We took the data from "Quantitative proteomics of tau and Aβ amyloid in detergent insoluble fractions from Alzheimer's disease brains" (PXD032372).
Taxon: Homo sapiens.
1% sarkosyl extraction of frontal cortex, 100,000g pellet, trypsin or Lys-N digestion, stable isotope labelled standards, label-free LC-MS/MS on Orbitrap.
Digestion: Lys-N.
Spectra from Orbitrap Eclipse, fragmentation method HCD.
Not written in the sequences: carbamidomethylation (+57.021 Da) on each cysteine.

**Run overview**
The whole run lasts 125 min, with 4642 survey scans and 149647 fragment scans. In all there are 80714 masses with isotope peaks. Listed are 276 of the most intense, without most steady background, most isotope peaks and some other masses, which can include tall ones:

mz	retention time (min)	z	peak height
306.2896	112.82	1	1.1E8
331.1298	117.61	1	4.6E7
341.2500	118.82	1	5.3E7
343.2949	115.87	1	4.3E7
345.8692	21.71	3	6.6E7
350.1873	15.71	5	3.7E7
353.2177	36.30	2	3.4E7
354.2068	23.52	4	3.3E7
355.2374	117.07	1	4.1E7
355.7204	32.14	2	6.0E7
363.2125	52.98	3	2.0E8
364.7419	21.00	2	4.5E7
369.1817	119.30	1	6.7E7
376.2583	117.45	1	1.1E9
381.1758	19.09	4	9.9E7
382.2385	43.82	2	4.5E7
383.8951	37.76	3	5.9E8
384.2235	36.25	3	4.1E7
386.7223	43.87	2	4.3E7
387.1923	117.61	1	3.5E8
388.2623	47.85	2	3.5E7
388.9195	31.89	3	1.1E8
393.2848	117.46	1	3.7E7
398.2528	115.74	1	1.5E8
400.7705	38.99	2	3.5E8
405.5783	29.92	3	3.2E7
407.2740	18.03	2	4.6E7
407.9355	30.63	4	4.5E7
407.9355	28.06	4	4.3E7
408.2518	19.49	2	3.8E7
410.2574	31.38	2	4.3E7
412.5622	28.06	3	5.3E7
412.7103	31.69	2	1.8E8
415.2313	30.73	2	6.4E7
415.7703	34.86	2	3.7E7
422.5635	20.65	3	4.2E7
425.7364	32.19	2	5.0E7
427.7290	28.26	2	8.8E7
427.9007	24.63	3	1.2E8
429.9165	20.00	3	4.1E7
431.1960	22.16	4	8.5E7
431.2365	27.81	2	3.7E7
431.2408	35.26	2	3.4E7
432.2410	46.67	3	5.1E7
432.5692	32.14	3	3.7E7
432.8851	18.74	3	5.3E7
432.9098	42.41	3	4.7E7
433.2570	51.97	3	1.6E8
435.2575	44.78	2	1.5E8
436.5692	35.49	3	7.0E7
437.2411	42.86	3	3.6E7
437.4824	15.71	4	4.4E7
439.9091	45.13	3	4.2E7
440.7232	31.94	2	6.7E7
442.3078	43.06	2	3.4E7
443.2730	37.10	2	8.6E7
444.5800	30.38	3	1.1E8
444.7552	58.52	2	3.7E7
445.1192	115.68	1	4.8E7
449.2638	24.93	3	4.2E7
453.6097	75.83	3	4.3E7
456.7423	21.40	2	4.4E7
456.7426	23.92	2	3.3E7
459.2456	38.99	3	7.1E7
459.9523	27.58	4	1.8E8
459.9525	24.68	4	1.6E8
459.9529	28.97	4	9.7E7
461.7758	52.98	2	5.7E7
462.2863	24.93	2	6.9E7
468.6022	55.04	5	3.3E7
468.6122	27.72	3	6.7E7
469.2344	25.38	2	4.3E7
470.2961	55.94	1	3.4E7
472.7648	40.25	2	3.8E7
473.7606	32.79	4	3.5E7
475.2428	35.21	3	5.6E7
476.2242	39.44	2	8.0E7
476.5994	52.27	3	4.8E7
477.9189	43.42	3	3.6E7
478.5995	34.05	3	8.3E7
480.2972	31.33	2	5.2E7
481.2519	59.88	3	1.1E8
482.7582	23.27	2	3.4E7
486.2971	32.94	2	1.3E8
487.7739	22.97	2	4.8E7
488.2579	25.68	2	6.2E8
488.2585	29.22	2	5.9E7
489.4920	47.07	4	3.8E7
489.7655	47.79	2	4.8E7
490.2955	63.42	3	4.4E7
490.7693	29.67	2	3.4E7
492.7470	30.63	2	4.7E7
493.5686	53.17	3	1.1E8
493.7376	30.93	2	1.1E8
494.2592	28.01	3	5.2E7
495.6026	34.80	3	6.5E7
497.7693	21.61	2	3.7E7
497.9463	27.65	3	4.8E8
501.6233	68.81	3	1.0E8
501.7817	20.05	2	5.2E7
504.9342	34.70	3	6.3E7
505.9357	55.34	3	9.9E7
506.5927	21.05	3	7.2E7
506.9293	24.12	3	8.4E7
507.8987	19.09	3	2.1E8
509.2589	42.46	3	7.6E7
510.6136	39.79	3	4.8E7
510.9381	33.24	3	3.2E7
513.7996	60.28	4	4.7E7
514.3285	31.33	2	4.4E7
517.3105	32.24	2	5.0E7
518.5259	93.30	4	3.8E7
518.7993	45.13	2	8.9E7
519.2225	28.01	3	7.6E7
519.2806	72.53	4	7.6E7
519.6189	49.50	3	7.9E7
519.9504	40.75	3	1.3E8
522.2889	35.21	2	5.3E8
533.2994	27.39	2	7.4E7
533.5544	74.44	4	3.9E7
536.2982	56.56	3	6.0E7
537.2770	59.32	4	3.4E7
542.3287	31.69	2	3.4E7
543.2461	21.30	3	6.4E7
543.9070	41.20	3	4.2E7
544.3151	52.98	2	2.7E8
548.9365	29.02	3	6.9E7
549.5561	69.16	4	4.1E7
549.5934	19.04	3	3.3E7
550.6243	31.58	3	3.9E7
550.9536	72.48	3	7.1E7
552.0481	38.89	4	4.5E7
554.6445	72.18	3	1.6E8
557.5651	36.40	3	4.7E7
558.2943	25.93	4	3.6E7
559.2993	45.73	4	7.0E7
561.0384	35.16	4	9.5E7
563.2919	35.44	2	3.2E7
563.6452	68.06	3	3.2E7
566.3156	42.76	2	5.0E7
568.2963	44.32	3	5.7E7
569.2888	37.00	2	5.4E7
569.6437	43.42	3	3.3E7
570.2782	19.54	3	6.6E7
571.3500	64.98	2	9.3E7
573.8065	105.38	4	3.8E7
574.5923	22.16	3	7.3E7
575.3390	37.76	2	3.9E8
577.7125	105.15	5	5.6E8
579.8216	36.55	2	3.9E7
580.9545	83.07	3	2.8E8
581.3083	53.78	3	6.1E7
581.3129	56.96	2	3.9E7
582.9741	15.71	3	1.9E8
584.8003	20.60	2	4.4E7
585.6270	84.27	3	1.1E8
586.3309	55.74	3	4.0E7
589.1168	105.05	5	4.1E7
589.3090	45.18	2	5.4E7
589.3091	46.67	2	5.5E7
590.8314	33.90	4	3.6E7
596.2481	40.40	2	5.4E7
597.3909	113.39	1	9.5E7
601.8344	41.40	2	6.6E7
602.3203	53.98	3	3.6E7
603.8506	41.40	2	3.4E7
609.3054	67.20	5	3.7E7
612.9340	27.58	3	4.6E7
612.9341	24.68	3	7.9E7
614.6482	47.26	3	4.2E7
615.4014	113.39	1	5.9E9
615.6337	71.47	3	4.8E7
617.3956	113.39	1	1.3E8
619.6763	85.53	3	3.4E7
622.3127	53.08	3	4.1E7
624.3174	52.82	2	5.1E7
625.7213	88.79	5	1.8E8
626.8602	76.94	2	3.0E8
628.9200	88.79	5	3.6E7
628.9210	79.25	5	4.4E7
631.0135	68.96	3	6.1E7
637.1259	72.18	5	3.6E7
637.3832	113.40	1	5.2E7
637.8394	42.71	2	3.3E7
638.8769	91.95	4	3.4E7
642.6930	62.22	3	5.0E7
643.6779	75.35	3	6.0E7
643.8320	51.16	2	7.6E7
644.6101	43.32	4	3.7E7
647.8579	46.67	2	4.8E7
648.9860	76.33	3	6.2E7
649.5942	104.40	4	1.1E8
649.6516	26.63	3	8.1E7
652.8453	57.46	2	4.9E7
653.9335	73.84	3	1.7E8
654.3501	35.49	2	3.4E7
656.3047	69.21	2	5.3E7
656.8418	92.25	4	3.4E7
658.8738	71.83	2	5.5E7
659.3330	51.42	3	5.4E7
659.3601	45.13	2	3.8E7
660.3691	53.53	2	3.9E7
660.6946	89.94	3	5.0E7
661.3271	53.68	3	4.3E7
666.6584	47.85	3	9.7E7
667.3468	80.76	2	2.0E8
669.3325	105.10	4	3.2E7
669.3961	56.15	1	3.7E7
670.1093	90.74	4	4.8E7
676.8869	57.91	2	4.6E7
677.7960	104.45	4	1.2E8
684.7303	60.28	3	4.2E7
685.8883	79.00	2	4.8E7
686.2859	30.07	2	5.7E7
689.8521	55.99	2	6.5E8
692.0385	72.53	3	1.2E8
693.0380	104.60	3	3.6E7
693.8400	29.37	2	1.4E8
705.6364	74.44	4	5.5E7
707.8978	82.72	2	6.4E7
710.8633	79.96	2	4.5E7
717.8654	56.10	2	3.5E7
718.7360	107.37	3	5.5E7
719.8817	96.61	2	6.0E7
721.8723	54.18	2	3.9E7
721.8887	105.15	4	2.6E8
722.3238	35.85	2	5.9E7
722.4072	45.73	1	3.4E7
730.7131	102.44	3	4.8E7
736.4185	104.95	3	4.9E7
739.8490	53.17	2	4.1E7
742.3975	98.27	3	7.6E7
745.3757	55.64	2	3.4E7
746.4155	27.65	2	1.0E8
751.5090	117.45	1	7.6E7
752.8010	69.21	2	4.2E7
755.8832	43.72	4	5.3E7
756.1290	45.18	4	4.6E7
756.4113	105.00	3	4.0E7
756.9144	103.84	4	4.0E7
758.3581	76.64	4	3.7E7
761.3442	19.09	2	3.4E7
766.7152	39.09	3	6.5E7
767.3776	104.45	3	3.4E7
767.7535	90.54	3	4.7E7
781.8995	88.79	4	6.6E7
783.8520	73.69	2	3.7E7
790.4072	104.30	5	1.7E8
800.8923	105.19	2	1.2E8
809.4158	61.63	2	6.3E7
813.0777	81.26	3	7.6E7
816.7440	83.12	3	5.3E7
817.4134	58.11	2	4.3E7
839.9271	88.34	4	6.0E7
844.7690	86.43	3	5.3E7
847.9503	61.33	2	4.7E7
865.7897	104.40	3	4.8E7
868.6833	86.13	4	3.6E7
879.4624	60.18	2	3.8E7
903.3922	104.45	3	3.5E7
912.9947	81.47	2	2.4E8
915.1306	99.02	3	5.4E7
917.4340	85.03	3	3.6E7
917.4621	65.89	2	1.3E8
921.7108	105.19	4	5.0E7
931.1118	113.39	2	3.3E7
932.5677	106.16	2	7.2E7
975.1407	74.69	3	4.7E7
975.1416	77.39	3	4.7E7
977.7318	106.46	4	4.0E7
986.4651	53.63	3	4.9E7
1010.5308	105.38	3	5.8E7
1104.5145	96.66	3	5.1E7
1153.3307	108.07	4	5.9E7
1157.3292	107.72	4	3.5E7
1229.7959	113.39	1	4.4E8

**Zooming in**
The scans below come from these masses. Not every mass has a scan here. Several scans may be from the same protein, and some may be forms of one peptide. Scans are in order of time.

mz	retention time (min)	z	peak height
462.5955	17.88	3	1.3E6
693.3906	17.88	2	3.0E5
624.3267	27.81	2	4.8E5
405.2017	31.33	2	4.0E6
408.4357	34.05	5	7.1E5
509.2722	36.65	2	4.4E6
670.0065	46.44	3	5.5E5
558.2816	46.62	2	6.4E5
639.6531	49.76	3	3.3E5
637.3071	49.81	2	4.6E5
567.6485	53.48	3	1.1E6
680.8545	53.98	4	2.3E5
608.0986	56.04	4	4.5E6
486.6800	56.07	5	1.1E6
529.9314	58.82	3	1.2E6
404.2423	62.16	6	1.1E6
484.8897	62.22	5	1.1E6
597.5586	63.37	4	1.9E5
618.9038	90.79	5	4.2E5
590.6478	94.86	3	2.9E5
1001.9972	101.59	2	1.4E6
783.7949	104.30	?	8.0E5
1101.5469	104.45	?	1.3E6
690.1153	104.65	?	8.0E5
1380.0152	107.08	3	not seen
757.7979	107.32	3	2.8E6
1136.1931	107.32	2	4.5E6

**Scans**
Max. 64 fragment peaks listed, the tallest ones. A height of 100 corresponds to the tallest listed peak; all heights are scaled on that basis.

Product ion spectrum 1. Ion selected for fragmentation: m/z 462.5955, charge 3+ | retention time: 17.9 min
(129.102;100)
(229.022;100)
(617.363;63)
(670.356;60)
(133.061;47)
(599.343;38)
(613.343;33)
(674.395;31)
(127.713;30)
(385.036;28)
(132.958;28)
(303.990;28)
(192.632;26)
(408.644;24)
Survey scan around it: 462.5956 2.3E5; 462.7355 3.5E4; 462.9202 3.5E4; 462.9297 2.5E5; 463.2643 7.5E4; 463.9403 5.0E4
Candidate: KKTSATVGPKAPSGG 0.90
Annotated peaks: 129.102 -> b2 2+, 133.061 -> y2, 599.343 -> b6-H2O, 617.363 -> b6, 670.356 -> y8

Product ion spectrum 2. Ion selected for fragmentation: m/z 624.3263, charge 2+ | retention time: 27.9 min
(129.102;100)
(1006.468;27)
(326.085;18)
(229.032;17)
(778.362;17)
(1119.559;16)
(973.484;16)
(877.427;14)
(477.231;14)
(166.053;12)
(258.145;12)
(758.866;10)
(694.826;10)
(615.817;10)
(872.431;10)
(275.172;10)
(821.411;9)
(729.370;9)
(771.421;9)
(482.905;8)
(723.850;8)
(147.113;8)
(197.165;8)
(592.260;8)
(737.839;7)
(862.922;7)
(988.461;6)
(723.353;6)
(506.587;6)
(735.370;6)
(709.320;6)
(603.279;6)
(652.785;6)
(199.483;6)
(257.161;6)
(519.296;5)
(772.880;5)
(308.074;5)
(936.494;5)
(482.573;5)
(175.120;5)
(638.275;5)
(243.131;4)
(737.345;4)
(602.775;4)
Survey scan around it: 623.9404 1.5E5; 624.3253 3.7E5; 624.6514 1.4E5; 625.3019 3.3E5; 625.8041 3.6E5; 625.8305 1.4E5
Candidate: KLEVSVDSDQK 0.99
Annotated peaks: 129.102 -> y1-H2O, 147.113 -> y1, 257.161 -> y2-H2O, 258.145 -> y2-NH3, 275.172 -> y2, 477.231 -> y4, 592.260 -> y5, 615.817 -> prec-NH3 2+, 771.421 -> b7, 778.362 -> y7, 877.427 -> y8, 973.484 -> b9, 988.461 -> y9-H2O, 1006.468 -> y9, 1119.559 -> y10

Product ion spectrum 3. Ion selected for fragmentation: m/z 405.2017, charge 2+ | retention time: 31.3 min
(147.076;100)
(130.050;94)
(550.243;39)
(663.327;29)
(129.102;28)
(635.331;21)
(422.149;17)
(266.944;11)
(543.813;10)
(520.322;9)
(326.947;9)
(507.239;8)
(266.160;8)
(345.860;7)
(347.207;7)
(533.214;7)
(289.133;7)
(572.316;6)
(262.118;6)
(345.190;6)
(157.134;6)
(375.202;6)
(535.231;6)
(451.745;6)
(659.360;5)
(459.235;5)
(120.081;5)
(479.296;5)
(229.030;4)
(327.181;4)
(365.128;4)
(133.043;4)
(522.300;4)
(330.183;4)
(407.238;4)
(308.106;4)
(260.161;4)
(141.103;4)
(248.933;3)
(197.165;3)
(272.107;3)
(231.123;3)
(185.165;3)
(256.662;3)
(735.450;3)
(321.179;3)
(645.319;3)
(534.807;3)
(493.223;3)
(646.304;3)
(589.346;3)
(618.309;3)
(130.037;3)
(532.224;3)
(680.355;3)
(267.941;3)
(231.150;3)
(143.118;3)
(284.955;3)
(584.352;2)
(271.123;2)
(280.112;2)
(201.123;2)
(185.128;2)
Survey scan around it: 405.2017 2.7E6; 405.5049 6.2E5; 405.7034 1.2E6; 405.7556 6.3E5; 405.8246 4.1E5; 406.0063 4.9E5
Candidate: KCFGGLQ 0.98
Annotated peaks: 120.081 -> Imm-F, 130.050 -> y1-NH3, 133.043 -> Imm-C(cam), 147.076 -> y1, 260.161 -> y2, 262.118 -> int(FGG), 271.123 -> b2-H2O, 272.107 -> b2-NH3, 280.112 -> int(CF-CO), 289.133 -> b2, 308.106 -> int(CF), 365.128 -> int(CFG), 375.202 -> int(FGGL), 422.149 -> int(CFGG), 493.223 -> b4, 533.214 -> b5-NH3, 550.243 -> b5, 635.331 -> a6, 645.319 -> b6-H2O, 646.304 -> b6-NH3, 663.327 -> b6

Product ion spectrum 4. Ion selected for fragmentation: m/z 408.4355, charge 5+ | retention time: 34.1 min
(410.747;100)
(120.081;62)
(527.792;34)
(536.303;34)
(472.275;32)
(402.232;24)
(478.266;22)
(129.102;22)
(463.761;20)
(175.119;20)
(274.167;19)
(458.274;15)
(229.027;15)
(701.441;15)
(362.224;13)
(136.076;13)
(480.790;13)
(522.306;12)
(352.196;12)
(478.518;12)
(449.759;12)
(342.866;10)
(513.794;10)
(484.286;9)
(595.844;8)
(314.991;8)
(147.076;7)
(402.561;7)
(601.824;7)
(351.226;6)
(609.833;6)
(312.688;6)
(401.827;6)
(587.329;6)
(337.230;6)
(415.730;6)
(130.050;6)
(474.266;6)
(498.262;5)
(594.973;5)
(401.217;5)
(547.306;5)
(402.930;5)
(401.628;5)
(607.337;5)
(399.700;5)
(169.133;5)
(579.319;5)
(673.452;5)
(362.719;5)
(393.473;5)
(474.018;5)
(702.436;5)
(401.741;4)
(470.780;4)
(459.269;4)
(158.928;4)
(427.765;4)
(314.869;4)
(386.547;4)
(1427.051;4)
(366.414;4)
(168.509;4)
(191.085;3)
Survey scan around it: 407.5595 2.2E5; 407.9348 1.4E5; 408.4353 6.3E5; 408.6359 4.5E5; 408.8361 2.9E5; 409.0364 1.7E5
Candidate: KSRSSRAGLQFPVGRVHR 0.90
Annotated peaks: 120.081 -> Imm-F, 175.119 -> y1, 274.167 -> y7 3+, 312.688 -> y5 2+, 362.224 -> y6 2+, 401.217 -> int(FPVG), 402.232 -> y7-NH3 2+, 410.747 -> y7 2+, 415.730 -> b8 2+, 459.269 -> b4, 463.761 -> b9-NH3 2+, 472.275 -> b9 2+, 484.286 -> y8 2+, 527.792 -> b10-NH3 2+, 536.303 -> b10 2+, 607.337 -> y5-NH3, 609.833 -> b11 2+

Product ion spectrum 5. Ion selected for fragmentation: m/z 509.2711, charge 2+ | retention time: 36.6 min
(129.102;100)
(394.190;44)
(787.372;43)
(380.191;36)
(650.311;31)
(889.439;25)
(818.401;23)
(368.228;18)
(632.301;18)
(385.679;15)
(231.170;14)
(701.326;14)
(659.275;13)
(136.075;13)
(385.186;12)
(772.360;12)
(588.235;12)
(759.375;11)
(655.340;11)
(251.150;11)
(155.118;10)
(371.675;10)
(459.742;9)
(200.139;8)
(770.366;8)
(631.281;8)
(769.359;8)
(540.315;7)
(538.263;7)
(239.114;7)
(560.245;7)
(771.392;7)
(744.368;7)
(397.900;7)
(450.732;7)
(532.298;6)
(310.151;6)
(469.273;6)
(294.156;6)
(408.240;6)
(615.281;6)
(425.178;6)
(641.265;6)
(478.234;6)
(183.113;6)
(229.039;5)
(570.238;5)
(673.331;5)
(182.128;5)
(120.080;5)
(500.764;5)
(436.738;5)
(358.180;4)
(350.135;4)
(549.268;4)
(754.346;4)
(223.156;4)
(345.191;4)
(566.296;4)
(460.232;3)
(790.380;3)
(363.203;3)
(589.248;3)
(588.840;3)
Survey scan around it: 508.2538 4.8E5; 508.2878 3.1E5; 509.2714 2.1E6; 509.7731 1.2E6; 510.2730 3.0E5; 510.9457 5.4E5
Candidate: KAYDATHLV 0.99
Annotated peaks: 136.075 -> Imm-Y, 182.128 -> b2-H2O, 183.113 -> b2-NH3, 200.139 -> b2, 223.156 -> int(HL-CO), 231.170 -> y2, 239.114 -> int(TH), 251.150 -> int(HL), 310.151 -> int(ATH), 345.191 -> b3-H2O, 350.135 -> int(AYD), 363.203 -> b3, 368.228 -> y3, 385.186 -> b7-H2O 2+, 385.679 -> b7-NH3 2+, 394.190 -> b7 2+, 425.178 -> int(DATH), 450.732 -> b8 2+, 469.273 -> y4, 478.234 -> b4, 500.764 -> prec-NH3 2+, 540.315 -> y5, 549.268 -> b5, 632.301 -> b6-H2O, 650.311 -> b6, 655.340 -> y6, 759.375 -> a7, 769.359 -> b7-H2O, 787.372 -> b7, 818.401 -> y7, 889.439 -> y8

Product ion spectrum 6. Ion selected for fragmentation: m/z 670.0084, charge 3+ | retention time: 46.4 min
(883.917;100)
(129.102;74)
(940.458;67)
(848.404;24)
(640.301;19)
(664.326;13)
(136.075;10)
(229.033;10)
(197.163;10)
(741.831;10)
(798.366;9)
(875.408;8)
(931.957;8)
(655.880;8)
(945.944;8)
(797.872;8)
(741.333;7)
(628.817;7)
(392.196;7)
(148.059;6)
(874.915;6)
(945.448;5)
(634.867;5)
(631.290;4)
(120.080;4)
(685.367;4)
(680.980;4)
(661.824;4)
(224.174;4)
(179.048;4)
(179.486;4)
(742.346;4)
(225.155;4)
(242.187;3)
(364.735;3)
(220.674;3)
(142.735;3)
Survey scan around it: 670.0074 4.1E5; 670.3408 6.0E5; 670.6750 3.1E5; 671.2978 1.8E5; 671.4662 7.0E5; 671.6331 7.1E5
Candidate: KLATLSDQVNRRDFESE 0.90
Annotated peaks: 120.080 -> Imm-F, 148.059 -> y1, 224.174 -> b2-H2O, 225.155 -> b2-NH3, 242.187 -> b2, 631.290 -> y10-H2O 2+, 640.301 -> y10 2+, 664.326 -> prec-NH3 3+, 741.333 -> y12 2+, 741.831 -> y12 2+ 13C, 797.872 -> y13 2+, 848.404 -> y14 2+, 874.915 -> y15-H2O 2+, 875.408 -> y15-NH3 2+, 883.917 -> y15 2+, 931.957 -> y16-NH3 2+, 940.458 -> y16 2+

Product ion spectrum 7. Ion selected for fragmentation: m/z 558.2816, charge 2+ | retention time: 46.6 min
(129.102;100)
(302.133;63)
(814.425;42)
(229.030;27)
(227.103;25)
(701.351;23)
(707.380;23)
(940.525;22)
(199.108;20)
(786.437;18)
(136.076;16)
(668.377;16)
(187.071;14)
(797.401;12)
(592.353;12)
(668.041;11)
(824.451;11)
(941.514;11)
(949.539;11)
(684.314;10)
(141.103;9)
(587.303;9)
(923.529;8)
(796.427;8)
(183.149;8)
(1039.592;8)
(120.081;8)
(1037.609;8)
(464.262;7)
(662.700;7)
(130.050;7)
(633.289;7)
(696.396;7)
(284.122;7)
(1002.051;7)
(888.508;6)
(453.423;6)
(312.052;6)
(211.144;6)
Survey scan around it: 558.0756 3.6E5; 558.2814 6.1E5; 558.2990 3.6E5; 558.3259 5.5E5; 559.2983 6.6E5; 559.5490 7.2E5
Candidate: KSEELNLPEG 0.90
Annotated peaks: 187.071 -> y2-H2O, 199.108 -> b2-NH3, 284.122 -> y3-H2O, 302.133 -> y3, 587.303 -> b5, 684.314 -> b6-NH3, 701.351 -> b6, 786.437 -> a7, 796.427 -> b7-H2O, 797.401 -> b7-NH3, 814.425 -> b7

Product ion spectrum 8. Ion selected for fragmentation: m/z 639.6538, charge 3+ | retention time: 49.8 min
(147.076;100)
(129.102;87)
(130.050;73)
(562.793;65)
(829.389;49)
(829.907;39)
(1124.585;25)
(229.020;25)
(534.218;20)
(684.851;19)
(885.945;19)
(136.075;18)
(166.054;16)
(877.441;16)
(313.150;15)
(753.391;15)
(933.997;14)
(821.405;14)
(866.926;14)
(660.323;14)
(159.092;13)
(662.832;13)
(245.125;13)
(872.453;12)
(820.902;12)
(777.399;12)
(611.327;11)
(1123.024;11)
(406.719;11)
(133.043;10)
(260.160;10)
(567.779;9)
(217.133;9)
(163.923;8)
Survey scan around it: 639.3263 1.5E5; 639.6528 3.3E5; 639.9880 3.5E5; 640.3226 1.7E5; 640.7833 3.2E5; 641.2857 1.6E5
Candidate: KQRTNPSPTNPFSSDLQ 0.90
Annotated peaks: 130.050 -> y1-NH3, 147.076 -> y1, 260.160 -> y2, 313.150 -> int(TNP), 406.719 -> b7 2+, 534.218 -> int(PFSSD), 562.793 -> b10 2+, 611.327 -> b11 2+, 684.851 -> b12 2+, 820.902 -> b15-NH3 2+, 821.405 -> b15-NH3 2+ 13C, 829.389 -> b15 2+, 877.441 -> b16-NH3 2+, 885.945 -> b16 2+, 1124.585 -> b10

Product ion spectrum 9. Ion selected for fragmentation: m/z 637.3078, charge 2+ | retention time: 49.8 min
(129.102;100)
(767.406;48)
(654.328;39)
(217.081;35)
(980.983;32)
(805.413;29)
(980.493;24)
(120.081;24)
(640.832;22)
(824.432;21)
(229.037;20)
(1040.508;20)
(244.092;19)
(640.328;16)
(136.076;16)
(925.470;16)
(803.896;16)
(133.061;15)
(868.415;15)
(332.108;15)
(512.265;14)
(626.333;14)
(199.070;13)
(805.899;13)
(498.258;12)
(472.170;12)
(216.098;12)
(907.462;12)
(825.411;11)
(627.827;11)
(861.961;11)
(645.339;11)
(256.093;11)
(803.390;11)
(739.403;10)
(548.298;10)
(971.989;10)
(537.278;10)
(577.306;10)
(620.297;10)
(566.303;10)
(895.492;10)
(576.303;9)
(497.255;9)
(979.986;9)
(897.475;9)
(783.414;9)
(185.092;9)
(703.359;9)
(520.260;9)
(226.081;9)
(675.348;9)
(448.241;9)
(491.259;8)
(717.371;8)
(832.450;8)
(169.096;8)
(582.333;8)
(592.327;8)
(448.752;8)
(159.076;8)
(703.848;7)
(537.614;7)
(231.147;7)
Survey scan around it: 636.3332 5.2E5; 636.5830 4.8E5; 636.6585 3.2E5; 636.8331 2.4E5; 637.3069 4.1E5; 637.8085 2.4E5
Candidate: KAFSGYLGTDQS 0.99
Annotated peaks: 120.081 -> Imm-F, 136.076 -> Imm-Y, 216.098 -> y2-H2O, 217.081 -> y2-NH3, 332.108 -> y3-NH3, 491.259 -> b5, 620.297 -> y6, 626.333 -> a6, 654.328 -> b6, 767.406 -> b7, 824.432 -> b8, 907.462 -> b9-H2O, 925.470 -> b9, 1040.508 -> b10

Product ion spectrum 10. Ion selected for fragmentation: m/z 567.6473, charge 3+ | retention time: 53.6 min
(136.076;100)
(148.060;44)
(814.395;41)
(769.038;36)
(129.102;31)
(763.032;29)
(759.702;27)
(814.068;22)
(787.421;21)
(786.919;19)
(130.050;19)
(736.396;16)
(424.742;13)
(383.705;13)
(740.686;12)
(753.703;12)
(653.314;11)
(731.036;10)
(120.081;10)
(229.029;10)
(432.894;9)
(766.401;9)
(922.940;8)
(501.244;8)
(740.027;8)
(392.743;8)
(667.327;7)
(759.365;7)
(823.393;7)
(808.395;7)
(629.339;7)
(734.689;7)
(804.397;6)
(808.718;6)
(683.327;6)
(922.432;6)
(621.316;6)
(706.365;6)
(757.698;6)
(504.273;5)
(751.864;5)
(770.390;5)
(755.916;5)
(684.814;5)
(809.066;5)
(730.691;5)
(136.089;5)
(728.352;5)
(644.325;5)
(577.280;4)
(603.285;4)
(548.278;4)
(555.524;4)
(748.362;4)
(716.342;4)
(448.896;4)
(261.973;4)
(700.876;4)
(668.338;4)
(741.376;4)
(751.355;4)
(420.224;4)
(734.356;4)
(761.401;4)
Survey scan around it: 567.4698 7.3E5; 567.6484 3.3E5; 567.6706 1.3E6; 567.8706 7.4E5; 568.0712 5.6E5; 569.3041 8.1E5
Candidate: KTALEEQLSRLQRE 0.90
Annotated peaks: 130.050 -> y1-H2O, 148.060 -> y1, 700.876 -> y11 2+, 736.396 -> y12 2+, 786.919 -> y13 2+, 787.421 -> y13 2+ 13C

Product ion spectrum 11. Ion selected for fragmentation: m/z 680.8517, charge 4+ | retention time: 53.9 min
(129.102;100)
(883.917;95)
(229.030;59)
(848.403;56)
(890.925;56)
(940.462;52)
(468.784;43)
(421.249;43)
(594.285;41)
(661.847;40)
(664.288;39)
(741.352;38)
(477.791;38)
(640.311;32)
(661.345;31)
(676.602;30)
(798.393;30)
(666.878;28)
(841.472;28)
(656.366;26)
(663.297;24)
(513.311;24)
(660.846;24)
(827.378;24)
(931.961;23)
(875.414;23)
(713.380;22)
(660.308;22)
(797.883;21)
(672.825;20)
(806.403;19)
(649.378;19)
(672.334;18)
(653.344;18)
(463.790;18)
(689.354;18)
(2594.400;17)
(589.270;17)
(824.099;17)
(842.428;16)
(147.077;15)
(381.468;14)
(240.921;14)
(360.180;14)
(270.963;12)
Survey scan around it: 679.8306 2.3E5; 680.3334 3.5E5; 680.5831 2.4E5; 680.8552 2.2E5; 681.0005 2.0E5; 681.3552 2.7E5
Relative to scan 6, this peptide measures about 712.37 Da heavier. The peaks in common include that scan's y10 2+, y13 2+, y14 2+, y15 2+ and y16 2+.
Candidate: KRELEGKLATLSDQVNRRDFESE 0.90
Annotated peaks: 421.249 -> b7 2+, 468.784 -> b8-H2O 2+, 477.791 -> b8 2+, 513.311 -> b9 2+, 640.311 -> y10 2+, 676.602 -> prec-NH3 4+, 797.883 -> y13 2+, 848.403 -> y14 2+, 875.414 -> y15-NH3 2+, 883.917 -> y15 2+, 940.462 -> y16 2+

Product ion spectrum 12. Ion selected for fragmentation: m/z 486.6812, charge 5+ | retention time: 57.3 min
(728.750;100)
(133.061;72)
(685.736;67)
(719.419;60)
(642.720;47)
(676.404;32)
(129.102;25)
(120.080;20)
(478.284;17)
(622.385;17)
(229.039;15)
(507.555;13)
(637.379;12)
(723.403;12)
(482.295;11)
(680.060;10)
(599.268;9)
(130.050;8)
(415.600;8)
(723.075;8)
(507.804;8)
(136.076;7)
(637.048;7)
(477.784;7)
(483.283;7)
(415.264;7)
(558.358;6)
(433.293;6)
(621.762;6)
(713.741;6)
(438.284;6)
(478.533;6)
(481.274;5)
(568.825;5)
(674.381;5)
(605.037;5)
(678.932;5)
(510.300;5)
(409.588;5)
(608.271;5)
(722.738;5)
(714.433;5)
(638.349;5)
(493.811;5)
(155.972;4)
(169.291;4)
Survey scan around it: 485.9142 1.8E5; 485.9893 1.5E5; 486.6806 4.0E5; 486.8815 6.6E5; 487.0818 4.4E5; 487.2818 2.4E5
Candidate: KTRIIPRHLQLAIRNDEELN 0.90
Annotated peaks: 133.061 -> y1, 415.264 -> b10 3+, 415.600 -> b10 3+ 13C, 433.293 -> b7 2+, 558.358 -> b9 2+, 622.385 -> b10 2+, 642.720 -> b16 3+, 678.932 -> b11 2+, 685.736 -> b17 3+, 728.750 -> b18 3+

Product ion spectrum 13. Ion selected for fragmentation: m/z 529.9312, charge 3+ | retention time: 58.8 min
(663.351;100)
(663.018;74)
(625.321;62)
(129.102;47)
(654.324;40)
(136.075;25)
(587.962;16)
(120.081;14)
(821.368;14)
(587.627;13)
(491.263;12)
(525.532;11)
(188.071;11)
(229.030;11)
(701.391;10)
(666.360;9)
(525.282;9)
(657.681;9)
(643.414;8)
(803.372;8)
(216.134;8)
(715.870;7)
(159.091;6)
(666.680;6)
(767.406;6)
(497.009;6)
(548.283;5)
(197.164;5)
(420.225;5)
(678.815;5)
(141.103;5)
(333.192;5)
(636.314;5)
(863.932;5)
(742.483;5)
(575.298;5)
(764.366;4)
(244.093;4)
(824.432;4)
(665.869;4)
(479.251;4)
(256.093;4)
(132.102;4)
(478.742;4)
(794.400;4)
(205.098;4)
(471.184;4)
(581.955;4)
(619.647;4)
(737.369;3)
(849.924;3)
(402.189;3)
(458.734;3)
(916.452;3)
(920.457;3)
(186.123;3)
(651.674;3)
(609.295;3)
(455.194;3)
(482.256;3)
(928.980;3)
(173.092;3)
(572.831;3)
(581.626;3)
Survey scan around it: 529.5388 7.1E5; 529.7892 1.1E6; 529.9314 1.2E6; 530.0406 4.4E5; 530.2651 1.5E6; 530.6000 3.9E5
Against scan 9, the neutral mass is about 314.17 Da heavier. The peaks in common include scan 9's b5, b6, b7 and b8.
Candidate: KAFSGYLGTDQSKW 0.99
Annotated peaks: 120.081 -> Imm-F, 136.075 -> Imm-Y, 159.091 -> Imm-W, 205.098 -> y1, 333.192 -> y2, 402.189 -> y7-H2O 2+, 420.225 -> y3, 455.194 -> int(FSGY), 458.734 -> y8-H2O 2+, 491.263 -> b5, 548.283 -> y4, 636.314 -> b6-H2O, 654.324 -> b6, 764.366 -> y6, 767.406 -> b7, 794.400 -> prec 2+, 803.372 -> y7-H2O, 824.432 -> b8, 916.452 -> y8-H2O

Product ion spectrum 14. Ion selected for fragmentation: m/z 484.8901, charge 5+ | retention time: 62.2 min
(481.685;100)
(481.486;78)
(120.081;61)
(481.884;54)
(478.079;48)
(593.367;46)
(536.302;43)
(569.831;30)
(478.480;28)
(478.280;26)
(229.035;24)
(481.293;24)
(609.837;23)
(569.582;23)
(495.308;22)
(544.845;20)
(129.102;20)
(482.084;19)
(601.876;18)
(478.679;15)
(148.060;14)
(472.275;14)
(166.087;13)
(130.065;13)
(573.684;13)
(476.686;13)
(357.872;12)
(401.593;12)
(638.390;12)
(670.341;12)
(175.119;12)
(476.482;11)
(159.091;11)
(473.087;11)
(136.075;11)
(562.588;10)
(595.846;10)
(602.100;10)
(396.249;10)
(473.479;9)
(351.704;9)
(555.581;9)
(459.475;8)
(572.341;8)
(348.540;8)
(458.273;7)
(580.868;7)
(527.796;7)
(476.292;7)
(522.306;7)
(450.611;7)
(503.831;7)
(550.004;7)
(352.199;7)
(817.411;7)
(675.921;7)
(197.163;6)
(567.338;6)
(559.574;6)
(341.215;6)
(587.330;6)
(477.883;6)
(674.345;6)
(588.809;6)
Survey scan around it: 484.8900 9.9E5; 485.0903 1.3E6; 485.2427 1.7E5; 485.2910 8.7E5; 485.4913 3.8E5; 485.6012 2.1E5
Compared with scan 4, the neutral mass is about 382.27 Da heavier. The peaks in common include that scan's b9 2+, b10 2+, b11 2+ and y1. Moved by the same mass, divided by the ion's charge: scan 4's y5 2+ to 503.831 (y8 2+ here), y7 2+ to 601.876 (y10 2+ here), y7 3+ to 401.593 (y10 3+ here).
Candidate: KSRSSRAGLQFPVGRVHRLLR 0.90
Annotated peaks: 120.081 -> Imm-F, 175.119 -> y1, 351.704 -> b6 2+, 357.872 -> b10 3+, 401.593 -> y10 3+, 450.611 -> y11 3+, 472.275 -> b9 2+, 481.293 -> prec-H2O 5+, 481.486 -> prec-NH3 5+, 481.685 -> prec-NH3 5+ 13C, 481.884 -> prec-NH3 5+ 13C2, 482.084 -> prec-NH3 5+ 13C3, 495.308 -> y8-NH3 2+, 503.831 -> y8 2+, 527.796 -> b10-NH3 2+, 536.302 -> b10 2+, 544.845 -> y9-NH3 2+, 550.004 -> y14 3+, 573.684 -> y15 3+, 593.367 -> y10-NH3 2+, 601.876 -> y10 2+, 609.837 -> b11 2+

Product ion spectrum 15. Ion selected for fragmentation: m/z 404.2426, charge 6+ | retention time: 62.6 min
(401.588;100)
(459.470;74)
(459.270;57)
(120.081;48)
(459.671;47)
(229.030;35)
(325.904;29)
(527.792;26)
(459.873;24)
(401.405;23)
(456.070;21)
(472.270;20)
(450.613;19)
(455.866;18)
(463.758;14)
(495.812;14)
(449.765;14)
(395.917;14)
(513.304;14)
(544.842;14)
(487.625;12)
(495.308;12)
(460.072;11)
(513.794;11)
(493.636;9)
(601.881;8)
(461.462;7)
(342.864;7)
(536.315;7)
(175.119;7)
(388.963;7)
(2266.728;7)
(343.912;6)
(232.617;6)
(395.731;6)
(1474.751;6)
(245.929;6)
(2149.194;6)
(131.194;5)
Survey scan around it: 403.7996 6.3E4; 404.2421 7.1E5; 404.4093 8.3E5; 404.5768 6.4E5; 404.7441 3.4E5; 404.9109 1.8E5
Same neutral mass as scan 14, in a different charge state and at about the same time. Recurring here: scan 14's b9 2+, b10 2+, y1, y10 2+, y10 3+ and y11 3+.
Candidate: KSRSSRAGLQFPVGRVHRLLR 0.90
Annotated peaks: 120.081 -> Imm-F, 175.119 -> y1, 401.405 -> prec-NH3 6+, 401.588 -> y10 3+, 450.613 -> y11 3+, 459.270 -> b4, 463.758 -> b9-NH3 2+, 472.270 -> b9 2+, 495.308 -> y8-NH3 2+, 495.812 -> y8-NH3 2+ 13C, 527.792 -> b10-NH3 2+, 536.315 -> b10 2+, 544.842 -> y9-NH3 2+, 601.881 -> y10 2+

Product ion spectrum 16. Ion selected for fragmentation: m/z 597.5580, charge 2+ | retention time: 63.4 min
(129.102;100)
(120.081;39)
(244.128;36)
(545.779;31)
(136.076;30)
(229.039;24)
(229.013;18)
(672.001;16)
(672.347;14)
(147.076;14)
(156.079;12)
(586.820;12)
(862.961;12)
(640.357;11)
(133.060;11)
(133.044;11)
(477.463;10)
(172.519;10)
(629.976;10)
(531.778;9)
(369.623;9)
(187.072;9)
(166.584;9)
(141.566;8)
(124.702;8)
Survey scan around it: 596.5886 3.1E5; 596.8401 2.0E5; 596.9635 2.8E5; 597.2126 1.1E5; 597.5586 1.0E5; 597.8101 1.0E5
Candidate: unknown

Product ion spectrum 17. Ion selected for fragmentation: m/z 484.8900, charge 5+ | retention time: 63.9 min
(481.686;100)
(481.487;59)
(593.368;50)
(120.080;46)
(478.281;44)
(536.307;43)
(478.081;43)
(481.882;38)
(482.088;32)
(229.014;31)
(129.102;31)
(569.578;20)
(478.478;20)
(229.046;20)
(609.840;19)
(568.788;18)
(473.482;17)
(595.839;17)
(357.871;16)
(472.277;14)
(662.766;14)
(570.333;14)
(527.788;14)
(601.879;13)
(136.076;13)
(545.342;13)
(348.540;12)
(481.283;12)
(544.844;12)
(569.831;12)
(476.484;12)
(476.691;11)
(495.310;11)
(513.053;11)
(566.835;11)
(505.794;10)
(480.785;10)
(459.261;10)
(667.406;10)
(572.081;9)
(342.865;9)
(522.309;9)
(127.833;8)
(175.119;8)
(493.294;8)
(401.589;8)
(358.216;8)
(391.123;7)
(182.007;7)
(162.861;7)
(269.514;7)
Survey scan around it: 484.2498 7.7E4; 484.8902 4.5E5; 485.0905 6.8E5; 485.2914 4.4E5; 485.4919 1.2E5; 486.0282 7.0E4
The same precursor as scan 14, but 2 min later. Shared peaks include that scan's b9 2+, b10 2+, b10 3+, b11 2+, y1, y10 2+ and y10 3+.
Candidate: KSRSSRAGLQFPVGRVHRLLR 0.90
Annotated peaks: 120.080 -> Imm-F, 175.119 -> y1, 357.871 -> b10 3+, 401.589 -> y10 3+, 459.261 -> b4, 472.277 -> b9 2+, 481.283 -> prec-H2O 5+, 481.487 -> prec-NH3 5+, 481.686 -> prec-NH3 5+ 13C, 493.294 -> y12 3+, 495.310 -> y8-NH3 2+, 527.788 -> b10-NH3 2+, 536.307 -> b10 2+, 544.844 -> y9-NH3 2+, 545.342 -> y9-NH3 2+ 13C, 593.368 -> y10-NH3 2+, 601.879 -> y10 2+, 609.840 -> b11 2+

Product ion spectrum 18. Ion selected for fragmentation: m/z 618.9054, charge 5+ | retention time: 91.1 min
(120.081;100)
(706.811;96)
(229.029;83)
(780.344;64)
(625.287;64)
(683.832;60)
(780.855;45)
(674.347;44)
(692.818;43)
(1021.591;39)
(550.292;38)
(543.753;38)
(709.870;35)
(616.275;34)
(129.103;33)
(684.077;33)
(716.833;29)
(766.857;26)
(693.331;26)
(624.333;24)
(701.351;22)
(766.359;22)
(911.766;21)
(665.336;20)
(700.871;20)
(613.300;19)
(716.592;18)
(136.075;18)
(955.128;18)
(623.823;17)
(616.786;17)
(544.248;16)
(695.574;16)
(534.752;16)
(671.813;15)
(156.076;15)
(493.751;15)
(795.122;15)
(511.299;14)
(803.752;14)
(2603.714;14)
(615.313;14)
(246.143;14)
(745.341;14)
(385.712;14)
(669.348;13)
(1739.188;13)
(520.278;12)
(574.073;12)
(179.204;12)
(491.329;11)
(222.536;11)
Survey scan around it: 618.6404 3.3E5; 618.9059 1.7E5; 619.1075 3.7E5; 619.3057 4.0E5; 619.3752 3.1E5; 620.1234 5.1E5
Candidate: RLQEGYDHSYYFIATFITDHIRHHA 0.90
Annotated peaks: 120.081 -> Imm-F, 136.075 -> Imm-Y, 385.712 -> y6 2+, 493.751 -> y8 2+, 520.278 -> y4, 534.752 -> b9-H2O 2+, 543.753 -> b9 2+, 550.292 -> y9 2+, 615.313 -> prec-H2O 5+, 616.275 -> b10-H2O 2+, 623.823 -> y10 2+, 625.287 -> b10 2+, 665.336 -> y11-H2O 2+, 674.347 -> y11 2+, 700.871 -> y12-H2O 2+, 701.351 -> y12-NH3 2+, 706.811 -> b11 2+, 709.870 -> y12 2+, 780.344 -> b12 2+

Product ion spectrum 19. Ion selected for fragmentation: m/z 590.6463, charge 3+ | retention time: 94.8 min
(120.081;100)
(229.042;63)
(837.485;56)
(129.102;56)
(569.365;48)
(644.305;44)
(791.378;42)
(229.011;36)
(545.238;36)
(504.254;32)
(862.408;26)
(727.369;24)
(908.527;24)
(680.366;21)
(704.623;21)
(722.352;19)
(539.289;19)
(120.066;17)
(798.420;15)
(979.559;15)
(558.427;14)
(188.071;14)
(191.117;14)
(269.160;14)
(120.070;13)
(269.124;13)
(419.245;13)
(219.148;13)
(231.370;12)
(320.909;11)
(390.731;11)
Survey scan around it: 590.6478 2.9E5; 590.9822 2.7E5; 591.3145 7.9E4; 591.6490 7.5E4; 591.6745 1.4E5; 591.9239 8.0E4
Candidate: KVIDLPGGGAAFVM(+15.99)EHL 0.99
Annotated peaks: 120.081 -> Imm-F, 269.124 -> int(PGGG), 269.160 -> y2, 390.731 -> b8 2+, 419.245 -> b9 2+, 545.238 -> y4, 569.365 -> b5, 644.305 -> y5, 791.378 -> y6, 798.420 -> y7-CH4SO, 837.485 -> b9, 862.408 -> y7, 908.527 -> b10, 979.559 -> b11

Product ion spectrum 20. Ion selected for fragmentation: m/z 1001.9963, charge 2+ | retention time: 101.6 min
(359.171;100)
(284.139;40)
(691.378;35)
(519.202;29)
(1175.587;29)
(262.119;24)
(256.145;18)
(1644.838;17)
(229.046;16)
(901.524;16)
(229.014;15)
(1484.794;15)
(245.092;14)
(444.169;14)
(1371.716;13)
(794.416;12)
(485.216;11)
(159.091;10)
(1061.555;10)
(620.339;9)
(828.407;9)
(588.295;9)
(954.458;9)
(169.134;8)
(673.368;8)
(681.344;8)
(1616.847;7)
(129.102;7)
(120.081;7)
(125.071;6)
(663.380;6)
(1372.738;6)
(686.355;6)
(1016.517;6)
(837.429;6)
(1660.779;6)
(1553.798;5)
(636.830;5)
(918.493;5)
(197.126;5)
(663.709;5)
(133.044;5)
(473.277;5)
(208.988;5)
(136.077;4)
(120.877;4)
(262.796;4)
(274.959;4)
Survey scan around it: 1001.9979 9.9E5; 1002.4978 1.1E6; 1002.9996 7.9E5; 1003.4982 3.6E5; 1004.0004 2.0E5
Candidate: KSVSAFAPICNPVLCPWG 0.99
Annotated peaks: 120.081 -> Imm-F, 133.044 -> Imm-C(cam), 159.091 -> Imm-W, 169.134 -> int(PV-CO), 197.126 -> int(PV), 256.145 -> int(PW-CO), 262.119 -> y2, 284.139 -> int(PW), 359.171 -> y3, 444.169 -> int(CPW), 473.277 -> b5, 485.216 -> int(PICN), 519.202 -> y4, 588.295 -> b11 2+, 620.339 -> b6, 636.830 -> b12 2+, 663.380 -> a7, 673.368 -> b7-H2O, 686.355 -> b13 2+, 691.378 -> b7, 828.407 -> y7, 901.524 -> b9, 1061.555 -> b10, 1175.587 -> b11, 1371.716 -> b13, 1484.794 -> b14, 1644.838 -> b15

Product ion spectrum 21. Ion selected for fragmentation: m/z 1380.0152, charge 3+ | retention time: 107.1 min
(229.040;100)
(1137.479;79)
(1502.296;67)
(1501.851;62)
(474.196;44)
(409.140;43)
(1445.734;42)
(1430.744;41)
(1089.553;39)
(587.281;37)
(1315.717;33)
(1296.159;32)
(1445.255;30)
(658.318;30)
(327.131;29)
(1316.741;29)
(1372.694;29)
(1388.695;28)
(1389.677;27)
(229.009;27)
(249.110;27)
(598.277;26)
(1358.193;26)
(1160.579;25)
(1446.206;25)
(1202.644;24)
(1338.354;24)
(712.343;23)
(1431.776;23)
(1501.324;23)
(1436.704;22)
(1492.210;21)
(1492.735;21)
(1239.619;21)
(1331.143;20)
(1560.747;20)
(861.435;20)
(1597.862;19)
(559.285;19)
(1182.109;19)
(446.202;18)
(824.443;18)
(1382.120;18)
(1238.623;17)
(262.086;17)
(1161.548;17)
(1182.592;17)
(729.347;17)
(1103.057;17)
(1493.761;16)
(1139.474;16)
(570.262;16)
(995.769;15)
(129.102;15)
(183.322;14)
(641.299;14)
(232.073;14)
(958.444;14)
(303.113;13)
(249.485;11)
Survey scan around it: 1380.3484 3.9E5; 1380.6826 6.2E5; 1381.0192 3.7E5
Candidate: KSYPGSQLDILIDQGKDDQFLLDGQLLPDNFIAACTE 0.60
Annotated peaks: 249.110 -> y2, 409.140 -> y3, 861.435 -> b8, 958.444 -> b9-H2O, 1089.553 -> b10, 1137.479 -> y10, 1202.644 -> b11, 1315.717 -> b12, 1430.744 -> b13, 1492.735 -> b27-NH3 2+

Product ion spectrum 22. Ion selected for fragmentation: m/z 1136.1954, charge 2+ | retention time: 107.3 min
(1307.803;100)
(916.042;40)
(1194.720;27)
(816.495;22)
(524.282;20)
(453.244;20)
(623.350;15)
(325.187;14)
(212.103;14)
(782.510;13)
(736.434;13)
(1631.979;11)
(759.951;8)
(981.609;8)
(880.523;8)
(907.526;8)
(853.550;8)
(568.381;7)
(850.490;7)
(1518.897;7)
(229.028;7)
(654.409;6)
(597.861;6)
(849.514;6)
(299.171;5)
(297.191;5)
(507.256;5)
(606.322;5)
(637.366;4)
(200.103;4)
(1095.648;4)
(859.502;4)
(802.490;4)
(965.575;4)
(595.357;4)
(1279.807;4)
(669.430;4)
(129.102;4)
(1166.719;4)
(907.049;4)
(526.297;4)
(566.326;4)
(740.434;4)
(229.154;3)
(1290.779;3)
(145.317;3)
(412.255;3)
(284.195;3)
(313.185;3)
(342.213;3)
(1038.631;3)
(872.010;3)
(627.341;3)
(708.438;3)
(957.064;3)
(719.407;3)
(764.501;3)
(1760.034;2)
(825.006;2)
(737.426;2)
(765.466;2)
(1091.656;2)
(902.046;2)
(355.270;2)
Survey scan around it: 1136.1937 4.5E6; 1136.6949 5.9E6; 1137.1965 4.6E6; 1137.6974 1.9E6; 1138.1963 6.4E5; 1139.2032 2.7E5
Candidate: KLLGGVTIAQGGVLPNIQAVLLP 0.99
Annotated peaks: 200.103 -> int(AQ), 212.103 -> int(PN), 229.154 -> y2, 284.195 -> int(LLG), 299.171 -> int(QAV), 313.185 -> int(IAQ), 325.187 -> int(LPN), 355.270 -> b3, 412.255 -> int(IQAV), 453.244 -> int(PNIQ), 524.282 -> int(PNIQA), 568.381 -> b6, 597.861 -> b13 2+, 623.350 -> int(PNIQAV), 654.409 -> b14 2+, 669.430 -> b7, 759.951 -> b16 2+, 764.501 -> b8-H2O, 782.510 -> b8, 816.495 -> b17 2+, 853.550 -> b9, 872.010 -> b18-NH3 2+, 880.523 -> b18 2+, 907.526 -> b19-NH3 2+, 916.042 -> b19 2+, 957.064 -> b20-NH3 2+, 965.575 -> b20 2+, 981.609 -> b10, 1038.631 -> b11, 1095.648 -> b12, 1166.719 -> a13, 1194.720 -> b13, 1279.807 -> a14, 1290.779 -> y13, 1307.803 -> b14, 1518.897 -> b16, 1631.979 -> b17, 1760.034 -> b18

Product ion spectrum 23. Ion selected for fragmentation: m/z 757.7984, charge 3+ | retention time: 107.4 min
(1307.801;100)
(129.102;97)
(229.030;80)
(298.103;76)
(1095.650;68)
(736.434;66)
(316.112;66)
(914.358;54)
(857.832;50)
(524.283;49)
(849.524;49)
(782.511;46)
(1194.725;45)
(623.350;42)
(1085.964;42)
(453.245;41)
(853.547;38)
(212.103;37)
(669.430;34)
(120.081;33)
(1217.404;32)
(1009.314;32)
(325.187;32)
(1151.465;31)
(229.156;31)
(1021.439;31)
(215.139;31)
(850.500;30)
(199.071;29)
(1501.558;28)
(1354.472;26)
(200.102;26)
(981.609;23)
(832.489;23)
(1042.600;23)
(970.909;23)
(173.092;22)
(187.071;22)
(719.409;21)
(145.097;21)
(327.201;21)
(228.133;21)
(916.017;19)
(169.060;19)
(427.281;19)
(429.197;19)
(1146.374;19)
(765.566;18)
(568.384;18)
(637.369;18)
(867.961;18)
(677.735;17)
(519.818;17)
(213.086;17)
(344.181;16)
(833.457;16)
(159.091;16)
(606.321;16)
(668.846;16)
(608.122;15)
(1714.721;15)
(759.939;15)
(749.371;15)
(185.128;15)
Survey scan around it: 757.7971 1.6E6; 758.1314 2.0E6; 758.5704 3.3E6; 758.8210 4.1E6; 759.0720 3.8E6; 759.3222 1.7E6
The same neutral mass as scan 22, at another charge and at about the same time. The peaks in common include that scan's b7, b8, b9, b10, b12, b13, b14 and y2.
Candidate: KLLGGVTIAQGGVLPNIQAVLLP 0.99
Annotated peaks: 228.133 -> int(LGG), 229.156 -> y2, 325.187 -> int(LPN), 327.201 -> int(LGGV), 427.281 -> b9 2+, 453.245 -> int(PNIQ), 519.818 -> b11 2+, 524.283 -> int(PNIQA), 568.384 -> b6, 623.350 -> int(PNIQAV), 669.430 -> b7, 782.511 -> b8, 850.500 -> y8-NH3, 853.547 -> b9, 981.609 -> b10, 1095.650 -> b12, 1194.725 -> b13, 1307.801 -> b14

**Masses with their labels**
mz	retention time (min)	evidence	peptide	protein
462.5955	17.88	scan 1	KKTSATVGPKAPSGG	H2AX
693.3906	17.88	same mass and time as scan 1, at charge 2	KKTSATVGPKAPSGG	H2AX
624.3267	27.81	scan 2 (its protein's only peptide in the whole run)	KLEVSVDSDQK	ITGAV (rests on one peptide)
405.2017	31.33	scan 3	KCFGGLQ	ESD
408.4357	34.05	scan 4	KSRSSRAGLQFPVGRVHR	H2AX (or a close relative)
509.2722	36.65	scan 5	KAYDATHLV	ESD
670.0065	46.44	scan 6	KLATLSDQVNRRDFESE	MYO18A
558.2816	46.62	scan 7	KSEELNLPEG	MYO18A
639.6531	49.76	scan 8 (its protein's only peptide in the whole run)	KQRTNPSPTNPFSSDLQ	NUMB (rests on one peptide)
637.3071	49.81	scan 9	KAFSGYLGTDQS	ESD
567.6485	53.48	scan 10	KTALEEQLSRLQRE	MYO18A
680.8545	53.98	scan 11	KRELEGKLATLSDQVNRRDFESE	MYO18A
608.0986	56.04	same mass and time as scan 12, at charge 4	KTRIIPRHLQLAIRNDEELN	H2AX (or a close relative)
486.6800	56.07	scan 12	KTRIIPRHLQLAIRNDEELN	H2AX (or a close relative)
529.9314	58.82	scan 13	KAFSGYLGTDQSKW	ESD
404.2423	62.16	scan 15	KSRSSRAGLQFPVGRVHRLLR	H2AX (or a close relative)
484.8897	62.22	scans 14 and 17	KSRSSRAGLQFPVGRVHRLLR	H2AX (or a close relative)
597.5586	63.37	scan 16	not assigned	-
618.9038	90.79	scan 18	RLQEGYDHSYYFIATFITDHIRHHA	ESD
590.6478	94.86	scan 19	KVIDLPGGGAAFVM(+15.99)EHL	FN3K
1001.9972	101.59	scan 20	KSVSAFAPICNPVLCPWG	ESD
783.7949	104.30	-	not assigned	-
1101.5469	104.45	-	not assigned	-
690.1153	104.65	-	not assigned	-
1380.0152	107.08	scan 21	KSYPGSQLDILIDQGKDDQFLLDGQLLPDNFIAACTE (uncertain)	ESD, if the peptide is right
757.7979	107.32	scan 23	KLLGGVTIAQGGVLPNIQAVLLP	H2AX (or a close relative)
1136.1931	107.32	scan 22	KLLGGVTIAQGGVLPNIQAVLLP	H2AX (or a close relative)

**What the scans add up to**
- Scans 1, 4, 12, 14, 15, 17, 22 and 23: 5 peptides of Histone H2AX (H2AX, P16104). These scans cover residues 16-36 and 76-133 of its 143 residues. 4 of the peptides could also come from a close relative.
- Scans 3, 5, 9, 13, 18 and 20: 6 peptides of S-formylglutathione hydrolase (ESD, P10768). These scans cover residues 10-16, 167-184, 186-208 and 253-277 of its 282 residues. Scan 21 may belong here too.
- Scans 6, 7, 10 and 11: 4 peptides of Unconventional myosin-XVIIIa (MYO18A, Q92614). These scans cover residues 367-376, 1629-1651 and 1727-1740 of its 2054 residues.